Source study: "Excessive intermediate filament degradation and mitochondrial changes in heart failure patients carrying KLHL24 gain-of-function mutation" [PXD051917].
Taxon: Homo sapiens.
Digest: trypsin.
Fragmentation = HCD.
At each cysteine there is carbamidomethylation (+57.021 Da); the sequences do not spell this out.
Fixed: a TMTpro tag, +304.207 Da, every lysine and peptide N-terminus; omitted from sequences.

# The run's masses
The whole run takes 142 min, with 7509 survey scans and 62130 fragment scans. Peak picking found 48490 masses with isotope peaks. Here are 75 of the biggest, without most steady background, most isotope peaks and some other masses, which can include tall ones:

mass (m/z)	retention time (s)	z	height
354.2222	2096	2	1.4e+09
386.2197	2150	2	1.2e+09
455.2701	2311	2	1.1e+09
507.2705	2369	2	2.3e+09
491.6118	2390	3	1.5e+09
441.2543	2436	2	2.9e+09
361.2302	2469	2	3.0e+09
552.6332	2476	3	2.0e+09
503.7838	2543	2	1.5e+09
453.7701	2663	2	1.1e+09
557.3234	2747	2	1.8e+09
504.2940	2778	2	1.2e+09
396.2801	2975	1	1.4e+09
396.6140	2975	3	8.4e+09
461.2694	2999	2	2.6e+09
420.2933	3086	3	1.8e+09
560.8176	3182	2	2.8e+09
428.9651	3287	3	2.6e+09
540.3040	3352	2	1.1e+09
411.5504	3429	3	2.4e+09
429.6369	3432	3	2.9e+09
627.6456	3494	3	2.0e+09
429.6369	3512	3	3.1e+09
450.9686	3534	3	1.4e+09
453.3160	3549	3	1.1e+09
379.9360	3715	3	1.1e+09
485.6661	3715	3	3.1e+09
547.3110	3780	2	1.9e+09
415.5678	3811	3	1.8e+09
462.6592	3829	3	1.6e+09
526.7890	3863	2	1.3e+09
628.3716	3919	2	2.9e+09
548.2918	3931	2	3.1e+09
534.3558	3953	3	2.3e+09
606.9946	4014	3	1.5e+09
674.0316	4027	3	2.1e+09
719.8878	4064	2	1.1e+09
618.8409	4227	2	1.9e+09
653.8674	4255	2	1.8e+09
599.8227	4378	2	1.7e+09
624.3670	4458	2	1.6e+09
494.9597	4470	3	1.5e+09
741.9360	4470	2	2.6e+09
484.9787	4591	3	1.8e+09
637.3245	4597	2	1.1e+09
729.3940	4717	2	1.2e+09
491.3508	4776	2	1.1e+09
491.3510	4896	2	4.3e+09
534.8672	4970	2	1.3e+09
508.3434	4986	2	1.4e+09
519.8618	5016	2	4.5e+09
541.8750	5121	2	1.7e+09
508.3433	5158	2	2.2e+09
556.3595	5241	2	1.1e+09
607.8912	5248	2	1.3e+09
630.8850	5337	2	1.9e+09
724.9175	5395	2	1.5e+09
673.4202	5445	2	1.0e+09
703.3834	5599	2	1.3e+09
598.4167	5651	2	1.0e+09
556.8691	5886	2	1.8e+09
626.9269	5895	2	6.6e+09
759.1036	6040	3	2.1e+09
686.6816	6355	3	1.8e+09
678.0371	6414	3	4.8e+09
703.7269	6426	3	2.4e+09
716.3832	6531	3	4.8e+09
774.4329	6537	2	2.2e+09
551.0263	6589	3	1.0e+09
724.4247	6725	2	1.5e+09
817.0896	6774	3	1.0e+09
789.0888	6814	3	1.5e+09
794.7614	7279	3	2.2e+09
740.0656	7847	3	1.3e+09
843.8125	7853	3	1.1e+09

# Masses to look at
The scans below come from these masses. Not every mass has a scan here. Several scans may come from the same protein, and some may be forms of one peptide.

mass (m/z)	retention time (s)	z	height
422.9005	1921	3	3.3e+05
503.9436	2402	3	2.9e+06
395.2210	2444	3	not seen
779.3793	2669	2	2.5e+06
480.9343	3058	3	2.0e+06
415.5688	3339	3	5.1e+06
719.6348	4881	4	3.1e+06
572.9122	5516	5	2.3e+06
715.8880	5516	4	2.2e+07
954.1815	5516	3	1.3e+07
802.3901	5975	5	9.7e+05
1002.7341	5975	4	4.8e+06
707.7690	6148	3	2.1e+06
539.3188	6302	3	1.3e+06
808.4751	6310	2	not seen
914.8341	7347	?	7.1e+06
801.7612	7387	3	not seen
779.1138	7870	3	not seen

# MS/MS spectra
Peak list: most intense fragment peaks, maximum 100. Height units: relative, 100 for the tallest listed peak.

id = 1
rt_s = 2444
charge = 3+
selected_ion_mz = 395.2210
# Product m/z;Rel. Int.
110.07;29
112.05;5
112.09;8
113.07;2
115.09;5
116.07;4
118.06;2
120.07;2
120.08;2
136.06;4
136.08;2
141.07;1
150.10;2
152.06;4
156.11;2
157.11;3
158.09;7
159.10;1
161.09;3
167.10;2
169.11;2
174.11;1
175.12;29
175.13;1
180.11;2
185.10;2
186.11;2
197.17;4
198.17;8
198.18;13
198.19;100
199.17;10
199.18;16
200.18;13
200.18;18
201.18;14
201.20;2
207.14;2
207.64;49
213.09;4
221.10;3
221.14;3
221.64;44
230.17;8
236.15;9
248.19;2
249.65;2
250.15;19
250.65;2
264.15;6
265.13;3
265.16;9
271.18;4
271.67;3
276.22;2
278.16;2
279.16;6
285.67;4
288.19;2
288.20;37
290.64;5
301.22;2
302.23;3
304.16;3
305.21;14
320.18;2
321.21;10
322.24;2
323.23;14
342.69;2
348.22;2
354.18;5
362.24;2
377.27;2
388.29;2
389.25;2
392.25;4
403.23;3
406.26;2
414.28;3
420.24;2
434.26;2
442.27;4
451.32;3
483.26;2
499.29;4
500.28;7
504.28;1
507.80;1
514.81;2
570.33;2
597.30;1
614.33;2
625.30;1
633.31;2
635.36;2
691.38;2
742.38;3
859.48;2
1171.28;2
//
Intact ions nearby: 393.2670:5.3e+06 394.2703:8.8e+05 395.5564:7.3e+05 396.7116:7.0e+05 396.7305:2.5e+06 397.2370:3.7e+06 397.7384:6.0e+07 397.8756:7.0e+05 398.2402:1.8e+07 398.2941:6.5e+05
Plausible peptides:
1. HGANPDLR, 99%
Annotated peaks: H immonium at 110.07, R-NH3 immonium at 112.09, y1-H2O at 157.11, y1-NH3 at 158.09, y1 at 175.12, b1^2 at 221.64, b2^2 at 250.15, y4^2 at 250.65, y2-NH3 at 271.18, b3^2 at 285.67, y2 at 288.20, intact tag at 305.21, b4^2 at 342.69, y3 at 403.23, a1 at 414.28, b1 at 442.27, y4-NH3 at 483.26, b2 at 499.29, y4 at 500.28, b3 at 570.33, y5-NH3 at 597.30, y5 at 614.33, y7 at 742.38

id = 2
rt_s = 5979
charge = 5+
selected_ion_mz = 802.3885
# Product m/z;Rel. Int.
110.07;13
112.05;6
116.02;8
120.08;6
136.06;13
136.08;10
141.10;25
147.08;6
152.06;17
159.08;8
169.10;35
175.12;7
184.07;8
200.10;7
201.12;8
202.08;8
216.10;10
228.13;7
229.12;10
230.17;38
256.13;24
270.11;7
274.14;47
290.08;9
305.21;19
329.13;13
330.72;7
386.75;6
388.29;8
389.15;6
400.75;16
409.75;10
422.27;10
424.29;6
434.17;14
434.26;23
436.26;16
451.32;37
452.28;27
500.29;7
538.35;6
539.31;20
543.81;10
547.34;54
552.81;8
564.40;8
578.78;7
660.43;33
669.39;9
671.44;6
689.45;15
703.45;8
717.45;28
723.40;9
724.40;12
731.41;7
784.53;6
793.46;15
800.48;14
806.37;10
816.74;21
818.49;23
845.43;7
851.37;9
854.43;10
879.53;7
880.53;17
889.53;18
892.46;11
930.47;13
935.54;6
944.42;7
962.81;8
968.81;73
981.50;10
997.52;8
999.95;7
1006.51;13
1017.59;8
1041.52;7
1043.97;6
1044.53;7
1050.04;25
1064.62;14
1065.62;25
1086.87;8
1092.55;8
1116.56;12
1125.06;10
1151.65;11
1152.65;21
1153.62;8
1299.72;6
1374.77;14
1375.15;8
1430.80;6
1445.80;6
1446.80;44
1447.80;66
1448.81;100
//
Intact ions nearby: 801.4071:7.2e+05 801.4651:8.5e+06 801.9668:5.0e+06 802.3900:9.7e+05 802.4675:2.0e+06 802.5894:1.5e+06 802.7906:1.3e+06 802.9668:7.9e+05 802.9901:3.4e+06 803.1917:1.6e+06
Plausible peptides:
1. EILGTAQSVGCNVDGRHPHDIIDDINSGAVECPAS, 99%
Annotated peaks: H immonium at 110.07, y2-H2O at 159.08, internal-SGA at 216.10, internal-GAV at 228.13, y3-H2O at 256.13, y3 at 274.14, intact tag at 305.21, internal-CPA at 329.13, internal-VEC at 389.15, y4 at 434.17, b1 at 434.26, b2 at 547.34, b3 at 660.43, a4 at 689.45, b4 at 717.45, b5-H2O at 800.48, b20^3 at 816.74, b5 at 818.49, b21^3 at 854.43, b6 at 889.53, b23^3 at 930.47, b24^3 at 968.81, b16^2 at 981.50, b25^3 at 1006.51, b7 at 1017.59, b17-NH3^2 at 1041.52, b17^2 at 1050.04, b28^3 at 1092.55

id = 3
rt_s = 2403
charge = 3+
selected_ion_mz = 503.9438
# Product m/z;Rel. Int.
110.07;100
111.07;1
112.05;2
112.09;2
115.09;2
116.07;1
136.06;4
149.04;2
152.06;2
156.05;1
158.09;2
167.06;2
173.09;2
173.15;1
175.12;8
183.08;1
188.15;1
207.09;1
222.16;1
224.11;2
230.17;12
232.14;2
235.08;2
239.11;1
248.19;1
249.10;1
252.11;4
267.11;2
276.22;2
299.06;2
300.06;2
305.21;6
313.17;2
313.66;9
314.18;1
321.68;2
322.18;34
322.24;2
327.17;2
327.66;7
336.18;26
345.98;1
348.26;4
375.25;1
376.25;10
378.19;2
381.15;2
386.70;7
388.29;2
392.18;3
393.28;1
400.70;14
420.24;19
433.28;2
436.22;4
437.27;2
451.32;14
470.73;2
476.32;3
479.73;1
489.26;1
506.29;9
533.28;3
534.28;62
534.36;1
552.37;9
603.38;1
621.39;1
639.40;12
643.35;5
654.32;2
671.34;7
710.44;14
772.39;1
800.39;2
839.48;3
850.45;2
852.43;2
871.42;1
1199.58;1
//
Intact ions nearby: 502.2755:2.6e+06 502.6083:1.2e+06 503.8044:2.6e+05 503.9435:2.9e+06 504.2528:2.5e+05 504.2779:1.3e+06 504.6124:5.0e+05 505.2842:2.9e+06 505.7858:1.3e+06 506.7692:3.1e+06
Plausible peptides:
1. DNHEASTK, 99%
Annotated peaks: H immonium at 110.07, internal-NH-CO at 224.11, internal-HE-CO at 239.11, internal-HE-H2O at 249.10, internal-NH at 252.11, internal-HE at 267.11, intact tag at 305.21, b3-H2O^2 at 327.17, b3-NH3^2 at 327.66, b3^2 at 336.18, internal-NHE at 381.15, b4-NH3^2 at 392.18, b4^2 at 400.70, b1 at 420.24, b5^2 at 436.22, y1 at 451.32, b6-H2O^2 at 470.73, b6^2 at 479.73, a2 at 506.29, b2 at 534.28, y2-H2O at 534.36, y2 at 552.37, y3-H2O at 621.39, y3 at 639.40, a3 at 643.35, b3-NH3 at 654.32, b3 at 671.34, y4 at 710.44, a4 at 772.39, b4 at 800.39, y5 at 839.48, b5 at 871.42

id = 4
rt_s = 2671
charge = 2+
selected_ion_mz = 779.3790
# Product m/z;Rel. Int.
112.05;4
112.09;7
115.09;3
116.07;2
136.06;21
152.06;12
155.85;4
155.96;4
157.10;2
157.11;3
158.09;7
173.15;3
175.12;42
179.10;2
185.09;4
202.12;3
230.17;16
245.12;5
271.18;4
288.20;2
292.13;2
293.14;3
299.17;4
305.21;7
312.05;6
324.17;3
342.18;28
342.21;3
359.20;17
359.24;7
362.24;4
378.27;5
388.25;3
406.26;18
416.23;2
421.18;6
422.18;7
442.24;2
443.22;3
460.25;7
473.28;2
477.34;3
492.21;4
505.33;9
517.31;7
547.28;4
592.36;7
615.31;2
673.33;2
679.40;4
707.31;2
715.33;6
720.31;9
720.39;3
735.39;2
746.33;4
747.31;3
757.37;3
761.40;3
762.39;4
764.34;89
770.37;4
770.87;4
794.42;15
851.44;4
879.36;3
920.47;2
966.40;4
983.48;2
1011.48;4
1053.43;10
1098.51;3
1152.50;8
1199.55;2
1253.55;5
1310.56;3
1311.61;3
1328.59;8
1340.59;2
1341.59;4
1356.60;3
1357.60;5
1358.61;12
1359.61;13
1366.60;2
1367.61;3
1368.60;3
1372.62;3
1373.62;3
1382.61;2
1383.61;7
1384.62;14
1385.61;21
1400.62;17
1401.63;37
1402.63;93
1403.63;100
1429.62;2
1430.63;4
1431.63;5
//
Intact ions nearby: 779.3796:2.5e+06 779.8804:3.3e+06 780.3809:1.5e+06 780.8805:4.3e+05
Plausible peptides:
1. TVSSDGCSTPSR, 99%
Annotated peaks: R-NH3 immonium at 112.09, y1-H2O at 157.11, y1-NH3 at 158.09, y1 at 175.12, y2-NH3 at 245.12, intact tag at 305.21, y3-NH3 at 342.18, y3 at 359.20, a1 at 378.27, b1 at 406.26, y4-H2O at 442.24, y4-NH3 at 443.22, y4 at 460.25, a2 at 477.34, b2 at 505.33, y5 at 547.28, b3 at 592.36, b4 at 679.40, y6 at 707.31, y7-H2O at 746.33, y7-NH3 at 747.31, y7 at 764.34, prec-H2O^2 at 770.37, prec-H2O^2+i at 770.87, b5 at 794.42, b6 at 851.44, y8 at 879.36, y9 at 966.40, a7 at 983.48, b7 at 1011.48, y10 at 1053.43, b8 at 1098.51, y11 at 1152.50, b9 at 1199.55

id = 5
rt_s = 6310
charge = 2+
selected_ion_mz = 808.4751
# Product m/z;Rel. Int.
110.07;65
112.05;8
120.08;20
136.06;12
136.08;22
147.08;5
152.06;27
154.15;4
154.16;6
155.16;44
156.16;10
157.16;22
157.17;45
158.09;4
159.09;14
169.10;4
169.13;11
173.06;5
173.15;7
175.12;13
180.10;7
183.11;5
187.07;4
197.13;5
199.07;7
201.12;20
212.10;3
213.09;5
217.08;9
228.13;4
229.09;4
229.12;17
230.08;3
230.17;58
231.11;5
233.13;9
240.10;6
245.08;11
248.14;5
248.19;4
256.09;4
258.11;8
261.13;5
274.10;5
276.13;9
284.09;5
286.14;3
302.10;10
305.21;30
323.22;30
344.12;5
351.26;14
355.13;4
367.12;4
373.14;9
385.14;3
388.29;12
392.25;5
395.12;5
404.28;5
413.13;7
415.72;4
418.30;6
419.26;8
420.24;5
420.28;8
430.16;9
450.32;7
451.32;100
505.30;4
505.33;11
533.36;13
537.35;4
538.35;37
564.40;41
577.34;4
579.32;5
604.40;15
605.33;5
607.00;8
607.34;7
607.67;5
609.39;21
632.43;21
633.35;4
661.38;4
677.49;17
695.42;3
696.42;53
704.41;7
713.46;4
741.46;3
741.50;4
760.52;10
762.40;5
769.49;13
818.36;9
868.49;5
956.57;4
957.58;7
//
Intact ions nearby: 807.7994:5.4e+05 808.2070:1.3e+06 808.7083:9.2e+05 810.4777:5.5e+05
Plausible peptides:
1. NWVFQVSK, 55%
Annotated peaks: F immonium at 120.08, W immonium at 159.09, intact tag at 305.21, b1 at 419.26, y1 at 451.32, y2 at 538.35, a2 at 577.34, b2 at 605.33, b3 at 704.41

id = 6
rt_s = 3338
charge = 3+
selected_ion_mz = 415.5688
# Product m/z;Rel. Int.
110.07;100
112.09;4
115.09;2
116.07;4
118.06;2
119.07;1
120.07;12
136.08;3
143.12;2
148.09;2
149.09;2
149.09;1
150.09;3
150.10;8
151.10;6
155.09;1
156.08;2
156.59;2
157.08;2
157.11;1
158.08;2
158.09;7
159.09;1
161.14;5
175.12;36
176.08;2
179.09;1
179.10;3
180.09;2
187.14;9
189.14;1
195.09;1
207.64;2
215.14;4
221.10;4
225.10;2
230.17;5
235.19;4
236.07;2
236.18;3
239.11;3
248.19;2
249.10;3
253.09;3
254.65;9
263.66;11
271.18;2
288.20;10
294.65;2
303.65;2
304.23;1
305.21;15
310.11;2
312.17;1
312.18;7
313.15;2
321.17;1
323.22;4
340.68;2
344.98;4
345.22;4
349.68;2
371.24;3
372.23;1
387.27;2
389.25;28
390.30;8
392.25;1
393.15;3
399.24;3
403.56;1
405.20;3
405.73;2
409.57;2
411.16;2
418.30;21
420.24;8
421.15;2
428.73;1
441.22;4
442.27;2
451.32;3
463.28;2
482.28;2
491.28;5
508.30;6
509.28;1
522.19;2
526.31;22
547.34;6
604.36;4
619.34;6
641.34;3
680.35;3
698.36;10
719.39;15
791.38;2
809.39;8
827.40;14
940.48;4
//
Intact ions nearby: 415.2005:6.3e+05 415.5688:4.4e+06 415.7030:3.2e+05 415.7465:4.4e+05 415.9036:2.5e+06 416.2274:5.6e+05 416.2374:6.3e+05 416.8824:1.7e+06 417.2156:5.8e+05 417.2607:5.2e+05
Plausible peptides:
1. LEGDHTIR, 99%
Annotated peaks: H immonium at 110.07, R-NH3 immonium at 112.09, y1-H2O at 157.11, y1-NH3 at 158.09, y1 at 175.12, internal-TI-CO at 187.14, internal-TI at 215.14, internal-HT-H2O at 221.10, internal-DH-CO at 225.10, internal-HT at 239.11, internal-DH at 253.09, y4-H2O^2 at 254.65, y4^2 at 263.66, y2-NH3 at 271.18, y2 at 288.20, intact tag at 305.21, internal-GDH at 310.11, y5-H2O^2 at 312.17, y5^2 at 321.17, y6-H2O^2 at 340.68, y6^2 at 349.68, y3-H2O at 371.24, y3-NH3 at 372.23, y3 at 389.25, a1 at 390.30, y7-H2O^2 at 405.20, prec-H2O^3 at 409.57, internal-GDHT at 411.16, b1 at 418.30, b5^2 at 428.73, y4-H2O at 508.30, y4-NH3 at 509.28, y4 at 526.31, b2 at 547.34, b3 at 604.36, y5 at 641.34, y6-H2O at 680.35, y6 at 698.36, b4 at 719.39, y7-H2O at 809.39, y7 at 827.40

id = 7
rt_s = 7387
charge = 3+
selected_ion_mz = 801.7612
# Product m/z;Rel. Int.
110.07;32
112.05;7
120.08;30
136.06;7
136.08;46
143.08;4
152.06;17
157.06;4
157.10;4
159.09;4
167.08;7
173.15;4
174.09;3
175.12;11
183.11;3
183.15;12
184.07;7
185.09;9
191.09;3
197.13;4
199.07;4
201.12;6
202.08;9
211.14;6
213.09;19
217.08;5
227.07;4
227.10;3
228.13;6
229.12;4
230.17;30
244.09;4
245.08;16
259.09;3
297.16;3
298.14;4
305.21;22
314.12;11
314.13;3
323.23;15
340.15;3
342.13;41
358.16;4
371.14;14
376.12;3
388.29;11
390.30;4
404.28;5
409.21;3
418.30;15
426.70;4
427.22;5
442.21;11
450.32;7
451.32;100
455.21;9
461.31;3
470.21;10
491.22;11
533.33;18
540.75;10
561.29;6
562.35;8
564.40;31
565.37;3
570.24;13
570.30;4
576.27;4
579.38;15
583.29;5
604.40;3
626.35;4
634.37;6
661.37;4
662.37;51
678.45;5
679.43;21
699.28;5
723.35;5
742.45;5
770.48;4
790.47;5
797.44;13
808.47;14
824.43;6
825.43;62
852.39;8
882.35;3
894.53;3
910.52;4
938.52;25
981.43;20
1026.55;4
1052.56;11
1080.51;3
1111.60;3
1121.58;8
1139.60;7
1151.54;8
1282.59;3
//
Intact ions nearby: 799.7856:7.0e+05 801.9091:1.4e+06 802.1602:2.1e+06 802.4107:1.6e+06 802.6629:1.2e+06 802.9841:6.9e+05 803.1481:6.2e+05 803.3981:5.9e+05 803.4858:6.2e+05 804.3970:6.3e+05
Plausible peptides:
1. TDSDEEVAMLLDTVQK as its M+1 isotope, 99%
Annotated peaks: intact tag at 305.21, y1 at 451.32, y2-NH3 at 562.35, y2 at 579.38, y3 at 678.45, b4 at 723.35, b5 at 852.39, y5 at 894.53, b6 at 981.43, b7 at 1080.51, b8 at 1151.54, b9 at 1282.59

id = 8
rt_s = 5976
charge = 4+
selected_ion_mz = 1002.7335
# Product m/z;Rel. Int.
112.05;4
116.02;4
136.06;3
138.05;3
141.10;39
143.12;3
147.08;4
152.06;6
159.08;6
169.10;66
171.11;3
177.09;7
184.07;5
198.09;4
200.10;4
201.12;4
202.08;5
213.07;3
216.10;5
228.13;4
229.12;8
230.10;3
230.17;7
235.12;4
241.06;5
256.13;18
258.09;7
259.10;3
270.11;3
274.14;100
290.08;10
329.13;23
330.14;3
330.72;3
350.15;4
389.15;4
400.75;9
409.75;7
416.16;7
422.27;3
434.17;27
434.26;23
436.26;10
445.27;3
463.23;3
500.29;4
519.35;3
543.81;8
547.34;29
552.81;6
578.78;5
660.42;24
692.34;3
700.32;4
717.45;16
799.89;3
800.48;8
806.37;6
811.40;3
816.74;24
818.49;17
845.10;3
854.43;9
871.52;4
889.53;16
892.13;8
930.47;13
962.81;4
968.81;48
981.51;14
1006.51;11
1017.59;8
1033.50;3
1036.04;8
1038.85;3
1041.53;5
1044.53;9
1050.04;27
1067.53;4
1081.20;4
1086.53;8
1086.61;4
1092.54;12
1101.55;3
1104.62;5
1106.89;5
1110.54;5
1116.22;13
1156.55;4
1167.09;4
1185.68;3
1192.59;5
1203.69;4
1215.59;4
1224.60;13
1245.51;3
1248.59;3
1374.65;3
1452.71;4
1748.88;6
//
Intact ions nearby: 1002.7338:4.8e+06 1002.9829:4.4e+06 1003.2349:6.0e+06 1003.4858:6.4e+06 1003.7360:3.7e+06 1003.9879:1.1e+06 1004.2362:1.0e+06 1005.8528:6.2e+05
The same neutral mass as scan 2, in a different charge state and at about the same time. Recurring here: that scan's b20^3, b21^3, b23^3, b24^3, b25^3, b28^3, y3 and y4.
Plausible peptides:
1. EILGTAQSVGCNVDGRHPHDIIDDINSGAVECPAS, 99%
Annotated peaks: internal-PA-CO at 141.10, internal-LG-CO at 143.12, y2-H2O at 159.08, internal-PA at 169.10, internal-LG at 171.11, y2 at 177.09, internal-NS-H2O at 184.07, internal-QS-H2O at 198.09, internal-AQ at 200.10, internal-DI-CO at 201.12, internal-NS at 202.08, internal-QS at 216.10, internal-IN at 228.13, internal-DI at 229.12, internal-CP-CO at 230.10, internal-HP at 235.12, y3-H2O at 256.13, internal-CP at 258.09, internal-NSG at 259.10, y3 at 274.14, internal-EC at 290.08, internal-CPA at 329.13, internal-NSGA at 330.14, internal-PHD at 350.15, internal-VEC at 389.15, y4-H2O at 416.16, y4 at 434.17, b1 at 434.26, internal-PHDI at 463.23, a2 at 519.35, b2 at 547.34, b3 at 660.42, b4 at 717.45, b5-H2O at 800.48, b20^3 at 816.74, b5 at 818.49, b21^3 at 854.43, b6-H2O at 871.52, b6 at 889.53, b22^3 at 892.13, b23^3 at 930.47, b24^3 at 968.81, b16^2 at 981.51, b25^3 at 1006.51, b7 at 1017.59, b17-NH3^2 at 1041.53, b26^3 at 1044.53, b17^2 at 1050.04, b8-H2O at 1086.61, b28^3 at 1092.54, b8 at 1104.62, b29^3 at 1116.22, b19^2 at 1167.09, b9-H2O at 1185.68, b9 at 1203.69, b20-H2O^2 at 1215.59, b20^2 at 1224.60, b24^2 at 1452.71, b14 at 1748.88

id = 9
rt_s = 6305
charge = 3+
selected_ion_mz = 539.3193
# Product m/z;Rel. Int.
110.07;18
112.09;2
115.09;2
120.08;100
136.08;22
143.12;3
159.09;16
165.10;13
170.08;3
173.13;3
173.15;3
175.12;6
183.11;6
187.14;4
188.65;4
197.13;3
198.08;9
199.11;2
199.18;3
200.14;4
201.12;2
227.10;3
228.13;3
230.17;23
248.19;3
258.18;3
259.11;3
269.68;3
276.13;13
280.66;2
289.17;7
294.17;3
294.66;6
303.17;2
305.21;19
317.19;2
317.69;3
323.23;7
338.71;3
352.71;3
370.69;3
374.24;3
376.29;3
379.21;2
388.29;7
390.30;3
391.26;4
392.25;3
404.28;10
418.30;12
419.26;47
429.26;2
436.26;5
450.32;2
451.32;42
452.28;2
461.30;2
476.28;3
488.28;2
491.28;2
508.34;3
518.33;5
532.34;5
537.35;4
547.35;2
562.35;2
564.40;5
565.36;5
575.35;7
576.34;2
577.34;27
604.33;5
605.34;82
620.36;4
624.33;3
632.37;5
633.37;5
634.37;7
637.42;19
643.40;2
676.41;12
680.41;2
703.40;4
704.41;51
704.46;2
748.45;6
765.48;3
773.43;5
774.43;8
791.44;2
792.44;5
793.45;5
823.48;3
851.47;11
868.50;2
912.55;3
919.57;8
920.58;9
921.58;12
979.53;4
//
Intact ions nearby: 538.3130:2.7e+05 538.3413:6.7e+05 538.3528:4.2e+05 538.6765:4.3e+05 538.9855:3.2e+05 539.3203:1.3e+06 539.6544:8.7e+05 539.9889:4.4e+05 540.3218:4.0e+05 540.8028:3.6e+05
Plausible peptides:
1. NWVFQVSK, 99%
Annotated peaks: F immonium at 120.08, W immonium at 159.09, internal-QV-CO at 200.14, internal-QV at 228.13, y2^2 at 269.68, internal-FQ at 276.13, intact tag at 305.21, y4-H2O^2 at 374.24, a1 at 391.26, b1 at 419.26, y1 at 451.32, a2 at 577.34, b2 at 605.34, y3 at 637.42, a3 at 676.41, b3 at 704.41, y4-NH3 at 748.45, y4 at 765.48, a4 at 823.48, b4 at 851.47, y5 at 912.55, b5 at 979.53

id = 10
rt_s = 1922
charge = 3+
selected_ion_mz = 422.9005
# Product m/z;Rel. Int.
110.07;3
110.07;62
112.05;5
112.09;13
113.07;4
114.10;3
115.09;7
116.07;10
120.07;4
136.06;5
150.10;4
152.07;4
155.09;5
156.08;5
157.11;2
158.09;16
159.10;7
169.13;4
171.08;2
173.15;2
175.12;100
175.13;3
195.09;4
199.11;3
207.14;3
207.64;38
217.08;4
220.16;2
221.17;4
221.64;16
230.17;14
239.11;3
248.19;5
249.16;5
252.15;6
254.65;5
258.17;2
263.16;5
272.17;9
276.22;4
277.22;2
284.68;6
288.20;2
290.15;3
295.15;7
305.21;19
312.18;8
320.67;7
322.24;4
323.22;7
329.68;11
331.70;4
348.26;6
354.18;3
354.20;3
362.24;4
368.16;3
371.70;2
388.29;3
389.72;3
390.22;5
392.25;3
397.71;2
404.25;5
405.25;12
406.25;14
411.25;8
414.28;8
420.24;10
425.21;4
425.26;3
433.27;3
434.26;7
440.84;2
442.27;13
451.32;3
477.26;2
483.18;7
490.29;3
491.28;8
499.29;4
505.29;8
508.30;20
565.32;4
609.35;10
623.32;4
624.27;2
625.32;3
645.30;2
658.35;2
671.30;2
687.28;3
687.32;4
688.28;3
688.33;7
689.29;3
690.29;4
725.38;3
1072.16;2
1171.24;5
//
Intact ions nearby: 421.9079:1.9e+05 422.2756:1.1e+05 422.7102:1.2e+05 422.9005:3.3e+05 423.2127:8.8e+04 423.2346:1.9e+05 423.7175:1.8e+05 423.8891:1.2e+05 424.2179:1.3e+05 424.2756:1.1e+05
Plausible peptides:
1. HTDTPVHR, 99%
Annotated peaks: H immonium at 110.07, R-NH3 immonium at 112.09, y1-H2O at 157.11, y1-NH3 at 158.09, y1 at 175.12, internal-TP at 199.11, internal-TD at 217.08, b1^2 at 221.64, y4^2 at 254.65, b2-H2O^2 at 263.16, y2-NH3 at 295.15, intact tag at 305.21, y2 at 312.18, b3-H2O^2 at 320.67, b3^2 at 329.68, y6-NH3^2 at 354.18, y3 at 411.25, a1 at 414.28, b1 at 442.27, y4-NH3 at 491.28, y4 at 508.30, y5 at 609.35, b3 at 658.35

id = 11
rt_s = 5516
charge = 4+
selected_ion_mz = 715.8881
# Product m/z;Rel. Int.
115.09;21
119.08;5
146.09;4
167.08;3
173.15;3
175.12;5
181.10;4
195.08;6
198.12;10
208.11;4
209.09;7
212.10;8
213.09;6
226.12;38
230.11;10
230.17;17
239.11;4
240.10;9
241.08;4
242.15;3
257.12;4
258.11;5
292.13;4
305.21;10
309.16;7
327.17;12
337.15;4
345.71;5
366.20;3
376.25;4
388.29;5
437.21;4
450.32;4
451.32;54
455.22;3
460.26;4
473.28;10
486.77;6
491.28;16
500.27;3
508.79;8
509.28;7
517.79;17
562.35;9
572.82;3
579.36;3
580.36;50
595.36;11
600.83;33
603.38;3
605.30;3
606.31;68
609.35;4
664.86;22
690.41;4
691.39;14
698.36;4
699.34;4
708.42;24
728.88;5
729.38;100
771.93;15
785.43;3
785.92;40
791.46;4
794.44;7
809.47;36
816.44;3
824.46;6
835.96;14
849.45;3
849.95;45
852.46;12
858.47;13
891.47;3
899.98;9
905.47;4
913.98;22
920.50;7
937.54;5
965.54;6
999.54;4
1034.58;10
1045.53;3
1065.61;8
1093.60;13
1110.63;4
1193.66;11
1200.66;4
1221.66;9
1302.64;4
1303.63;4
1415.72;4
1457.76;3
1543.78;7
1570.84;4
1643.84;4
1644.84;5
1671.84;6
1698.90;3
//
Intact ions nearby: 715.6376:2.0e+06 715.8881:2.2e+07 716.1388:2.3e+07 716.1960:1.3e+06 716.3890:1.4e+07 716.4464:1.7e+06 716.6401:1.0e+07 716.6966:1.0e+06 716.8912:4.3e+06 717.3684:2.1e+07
Plausible peptides:
1. ADDPLRLDQELQQPQTQEK, 99%
Annotated peaks: internal-QP-CO at 198.12, internal-QT-H2O at 212.10, internal-DP at 213.09, internal-QP at 226.12, internal-QT at 230.11, internal-QE-H2O at 240.10, internal-LQ at 242.15, internal-QQ at 257.12, internal-QE at 258.11, intact tag at 305.21, internal-PQT-H2O at 309.16, internal-PQT at 327.17, y3-H2O^2 at 345.71, b1 at 376.25, y1 at 451.32, internal-QPQT at 455.22, y5-H2O^2 at 460.26, b6^2 at 486.77, b2 at 491.28, y6-H2O^2 at 508.79, y6-NH3^2 at 509.28, y6^2 at 517.79, y2-H2O at 562.35, y7-H2O^2 at 572.82, y2 at 580.36, internal-PLRLD at 595.36, b8^2 at 600.83, b3 at 606.31, b9^2 at 664.86, y3-H2O at 690.41, y3-NH3 at 691.39, y3 at 708.42, b10^2 at 729.38, b11^2 at 785.92, y4-H2O at 791.46, y4 at 809.47, b5 at 816.44, b12^2 at 849.95, b13-NH3^2 at 905.47, b13^2 at 913.98, y5-NH3 at 920.50, y5 at 937.54, y6 at 1034.58, b8 at 1200.66, b10 at 1457.76, b11 at 1570.84, b12 at 1698.90

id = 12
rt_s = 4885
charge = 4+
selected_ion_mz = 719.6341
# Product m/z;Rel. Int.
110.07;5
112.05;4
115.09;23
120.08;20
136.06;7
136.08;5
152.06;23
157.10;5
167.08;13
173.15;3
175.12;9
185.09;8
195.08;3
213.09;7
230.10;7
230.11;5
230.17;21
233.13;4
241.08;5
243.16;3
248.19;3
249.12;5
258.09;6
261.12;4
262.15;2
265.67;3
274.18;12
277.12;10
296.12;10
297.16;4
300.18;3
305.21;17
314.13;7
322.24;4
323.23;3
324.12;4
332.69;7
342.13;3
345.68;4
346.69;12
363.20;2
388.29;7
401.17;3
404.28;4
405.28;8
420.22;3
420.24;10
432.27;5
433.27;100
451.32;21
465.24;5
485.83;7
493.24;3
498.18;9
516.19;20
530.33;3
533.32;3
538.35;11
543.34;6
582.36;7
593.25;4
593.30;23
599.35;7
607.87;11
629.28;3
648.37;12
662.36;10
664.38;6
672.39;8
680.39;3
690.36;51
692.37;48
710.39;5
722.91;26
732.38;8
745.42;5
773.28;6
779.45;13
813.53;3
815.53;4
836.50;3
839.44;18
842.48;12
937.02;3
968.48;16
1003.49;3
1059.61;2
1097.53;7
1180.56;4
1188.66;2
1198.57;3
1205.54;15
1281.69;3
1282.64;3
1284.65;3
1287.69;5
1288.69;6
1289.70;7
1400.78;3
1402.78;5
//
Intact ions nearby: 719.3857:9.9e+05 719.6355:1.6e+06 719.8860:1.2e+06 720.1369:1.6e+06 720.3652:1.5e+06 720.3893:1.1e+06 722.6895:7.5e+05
Plausible peptides:
1. QPCPSESDIITEEDKSK, 99%
Annotated peaks: internal-PSE-H2O at 296.12, intact tag at 305.21, internal-PSE at 314.13, internal-PSES at 401.17, a1 at 405.28, b1 at 433.27, y1 at 451.32, y3^2 at 485.83, internal-PSESD at 516.19, b2 at 530.33, y2 at 538.35, y4^2 at 543.34, y5-NH3^2 at 599.35, y5^2 at 607.87, internal-PSESDI at 629.28, a3 at 662.36, y6^2 at 672.39, b3 at 690.36, y7^2 at 722.91, y8^2 at 779.45, y11^2 at 937.02, b6 at 1003.49, b8 at 1205.54

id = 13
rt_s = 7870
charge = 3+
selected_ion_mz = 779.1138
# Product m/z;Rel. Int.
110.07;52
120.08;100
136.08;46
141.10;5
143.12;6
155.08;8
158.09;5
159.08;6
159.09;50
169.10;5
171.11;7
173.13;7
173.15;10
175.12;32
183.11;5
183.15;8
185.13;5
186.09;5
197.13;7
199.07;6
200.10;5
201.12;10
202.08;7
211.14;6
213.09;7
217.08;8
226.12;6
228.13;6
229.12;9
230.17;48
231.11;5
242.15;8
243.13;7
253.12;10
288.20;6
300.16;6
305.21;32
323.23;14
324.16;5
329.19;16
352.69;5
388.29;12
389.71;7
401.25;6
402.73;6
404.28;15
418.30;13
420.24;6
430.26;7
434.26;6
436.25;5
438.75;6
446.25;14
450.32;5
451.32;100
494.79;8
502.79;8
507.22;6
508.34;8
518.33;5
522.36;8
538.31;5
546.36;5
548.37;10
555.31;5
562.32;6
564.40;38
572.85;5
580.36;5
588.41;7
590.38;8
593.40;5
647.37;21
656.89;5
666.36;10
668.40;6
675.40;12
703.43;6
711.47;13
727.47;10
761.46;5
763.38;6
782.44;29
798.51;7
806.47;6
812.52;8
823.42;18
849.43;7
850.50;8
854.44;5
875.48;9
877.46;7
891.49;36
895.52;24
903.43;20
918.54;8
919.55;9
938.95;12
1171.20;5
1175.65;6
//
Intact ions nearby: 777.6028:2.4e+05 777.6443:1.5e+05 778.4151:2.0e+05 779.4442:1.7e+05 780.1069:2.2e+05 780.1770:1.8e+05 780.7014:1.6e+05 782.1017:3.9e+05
Plausible peptides: no confident match

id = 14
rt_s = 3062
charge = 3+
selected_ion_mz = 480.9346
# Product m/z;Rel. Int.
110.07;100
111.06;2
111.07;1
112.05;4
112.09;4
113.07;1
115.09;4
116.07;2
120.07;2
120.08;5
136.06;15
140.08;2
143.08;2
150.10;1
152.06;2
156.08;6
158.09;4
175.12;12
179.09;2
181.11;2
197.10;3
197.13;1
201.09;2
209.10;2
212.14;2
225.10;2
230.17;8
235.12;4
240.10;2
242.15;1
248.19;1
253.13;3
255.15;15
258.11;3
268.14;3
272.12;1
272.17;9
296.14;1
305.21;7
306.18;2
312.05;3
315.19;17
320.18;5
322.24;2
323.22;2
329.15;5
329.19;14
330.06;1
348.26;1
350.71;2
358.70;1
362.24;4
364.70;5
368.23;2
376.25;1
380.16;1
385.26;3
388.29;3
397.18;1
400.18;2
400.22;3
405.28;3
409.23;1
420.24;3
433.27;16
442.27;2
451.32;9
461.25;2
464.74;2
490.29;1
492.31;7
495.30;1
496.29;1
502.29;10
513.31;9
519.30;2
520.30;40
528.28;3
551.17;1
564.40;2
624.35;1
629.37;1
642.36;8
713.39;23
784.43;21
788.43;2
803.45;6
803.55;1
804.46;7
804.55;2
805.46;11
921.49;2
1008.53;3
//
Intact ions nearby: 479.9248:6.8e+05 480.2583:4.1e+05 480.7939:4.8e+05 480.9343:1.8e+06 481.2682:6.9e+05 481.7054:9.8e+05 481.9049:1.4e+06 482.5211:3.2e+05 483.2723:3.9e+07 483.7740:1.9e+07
Plausible peptides:
1. GASHAAEQLPR, 99%
Annotated peaks: H immonium at 110.07, R-NH3 immonium at 112.09, internal-AA-CO at 115.09, internal-AA at 143.08, y1-NH3 at 158.09, y1 at 175.12, internal-HA-CO at 181.11, internal-SH-CO at 197.10, internal-AE at 201.09, internal-HA at 209.10, internal-SH at 225.10, internal-EQ-H2O at 240.10, internal-QL at 242.15, y2-NH3 at 255.15, internal-EQ at 258.11, internal-AAE at 272.12, y2 at 272.17, internal-ASH at 296.14, intact tag at 305.21, b4-H2O^2 at 320.18, internal-AEQ at 329.15, b4^2 at 329.19, b1 at 362.24, b5^2 at 364.70, y3-NH3 at 368.23, y3 at 385.26, internal-AAEQ at 400.18, b6^2 at 400.22, a2 at 405.28, b2 at 433.27, y8^2 at 461.25, b7^2 at 464.74, a3 at 492.31, y4-H2O at 495.30, y4-NH3 at 496.29, b3-H2O at 502.29, y4 at 513.31, b3 at 520.30, y5-H2O at 624.35, y5 at 642.36, y6 at 713.39, y7 at 784.43, y8 at 921.49, y9 at 1008.53

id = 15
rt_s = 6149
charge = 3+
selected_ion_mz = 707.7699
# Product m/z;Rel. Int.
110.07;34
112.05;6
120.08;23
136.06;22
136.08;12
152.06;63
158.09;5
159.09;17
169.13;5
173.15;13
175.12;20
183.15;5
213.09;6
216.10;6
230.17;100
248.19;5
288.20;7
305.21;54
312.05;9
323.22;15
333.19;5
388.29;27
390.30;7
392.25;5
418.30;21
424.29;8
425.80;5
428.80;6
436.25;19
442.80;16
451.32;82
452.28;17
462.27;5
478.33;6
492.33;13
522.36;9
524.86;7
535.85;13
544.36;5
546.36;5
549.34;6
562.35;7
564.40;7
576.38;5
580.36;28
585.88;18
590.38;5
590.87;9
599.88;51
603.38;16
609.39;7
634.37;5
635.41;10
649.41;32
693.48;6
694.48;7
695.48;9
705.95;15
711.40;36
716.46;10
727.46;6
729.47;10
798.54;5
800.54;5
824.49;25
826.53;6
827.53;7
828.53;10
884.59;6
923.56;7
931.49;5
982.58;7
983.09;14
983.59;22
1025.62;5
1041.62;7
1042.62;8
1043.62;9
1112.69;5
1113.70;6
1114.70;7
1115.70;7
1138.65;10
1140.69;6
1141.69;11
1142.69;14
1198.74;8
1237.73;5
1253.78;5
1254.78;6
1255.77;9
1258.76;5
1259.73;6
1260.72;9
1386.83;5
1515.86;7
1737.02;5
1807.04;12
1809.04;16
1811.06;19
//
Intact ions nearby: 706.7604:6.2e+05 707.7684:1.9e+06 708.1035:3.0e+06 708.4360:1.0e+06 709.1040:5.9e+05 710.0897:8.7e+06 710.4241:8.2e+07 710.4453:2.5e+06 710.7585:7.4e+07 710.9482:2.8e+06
Plausible peptides:
1. FKVSQVIMEK, 99%
Annotated peaks: F immonium at 120.08, intact tag at 305.21, a1 at 424.29, b2^2 at 442.80, y1 at 451.32, b1 at 452.28, b3^2 at 492.33, b4^2 at 535.85, y2-H2O at 562.35, y2 at 580.36, b5-H2O^2 at 590.87, b5^2 at 599.88, b6^2 at 649.41, b7^2 at 705.95, y3 at 711.40, y4 at 824.49, b2 at 884.59, y5 at 923.56, y7 at 1138.65, b5 at 1198.74

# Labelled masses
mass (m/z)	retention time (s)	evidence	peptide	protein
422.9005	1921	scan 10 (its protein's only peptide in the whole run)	HTDTPVHR	NCAPG2 (rests on one peptide)
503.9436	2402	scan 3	DNHEASTK	PSIP1
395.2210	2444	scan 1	HGANPDLR	HECTD1
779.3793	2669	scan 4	TVSSDGCSTPSR	TP53BP1
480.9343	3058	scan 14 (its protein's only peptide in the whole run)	GASHAAEQLPR	MTHFSD (rests on one peptide)
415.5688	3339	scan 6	LEGDHTIR	TP53BP1
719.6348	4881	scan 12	QPCPSESDIITEEDKSK	PSIP1
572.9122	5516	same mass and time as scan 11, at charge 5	ADDPLRLDQELQQPQTQEK	TP53BP1
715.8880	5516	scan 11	ADDPLRLDQELQQPQTQEK	TP53BP1
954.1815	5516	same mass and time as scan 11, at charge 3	ADDPLRLDQELQQPQTQEK	TP53BP1
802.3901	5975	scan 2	EILGTAQSVGCNVDGRHPHDIIDDINSGAVECPAS	RPL12
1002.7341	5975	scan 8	EILGTAQSVGCNVDGRHPHDIIDDINSGAVECPAS	RPL12
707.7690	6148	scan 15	FKVSQVIMEK	PSIP1
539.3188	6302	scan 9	NWVFQVSK	HECTD1
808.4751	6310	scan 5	NWVFQVSK (uncertain)	HECTD1, if the peptide is right
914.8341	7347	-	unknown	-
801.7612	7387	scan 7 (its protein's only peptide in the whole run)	TDSDEEVAMLLDTVQK as its M+1 isotope	NCAPG2 (rests on one peptide)
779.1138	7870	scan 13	unknown	-

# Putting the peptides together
- Scans 1 and 9: 2 peptides of E3 ubiquitin-protein ligase HECTD1 (HECTD1, Q9ULT8). These scans cover residues 449-456 and 1165-1172 of its 2610 residues. Scan 5 may belong here too.
- Scans 3, 12 and 15: 3 peptides of PC4 and SFRS1-interacting protein (PSIP1, O75475). These scans cover residues 202-218, 406-415 and 502-509 of its 530 residues.
- Scans 4, 6 and 11: 3 peptides of TP53-binding protein 1 (TP53BP1, Q12888). These scans cover residues 313-324, 840-858 and 1077-1084 of its 1972 residues.
- Scans 7 and 10: 2 peptides of Condensin-2 complex subunit G2 (NCAPG2, Q86XI2). These scans cover residues 941-956 and 998-1005 of its 1143 residues.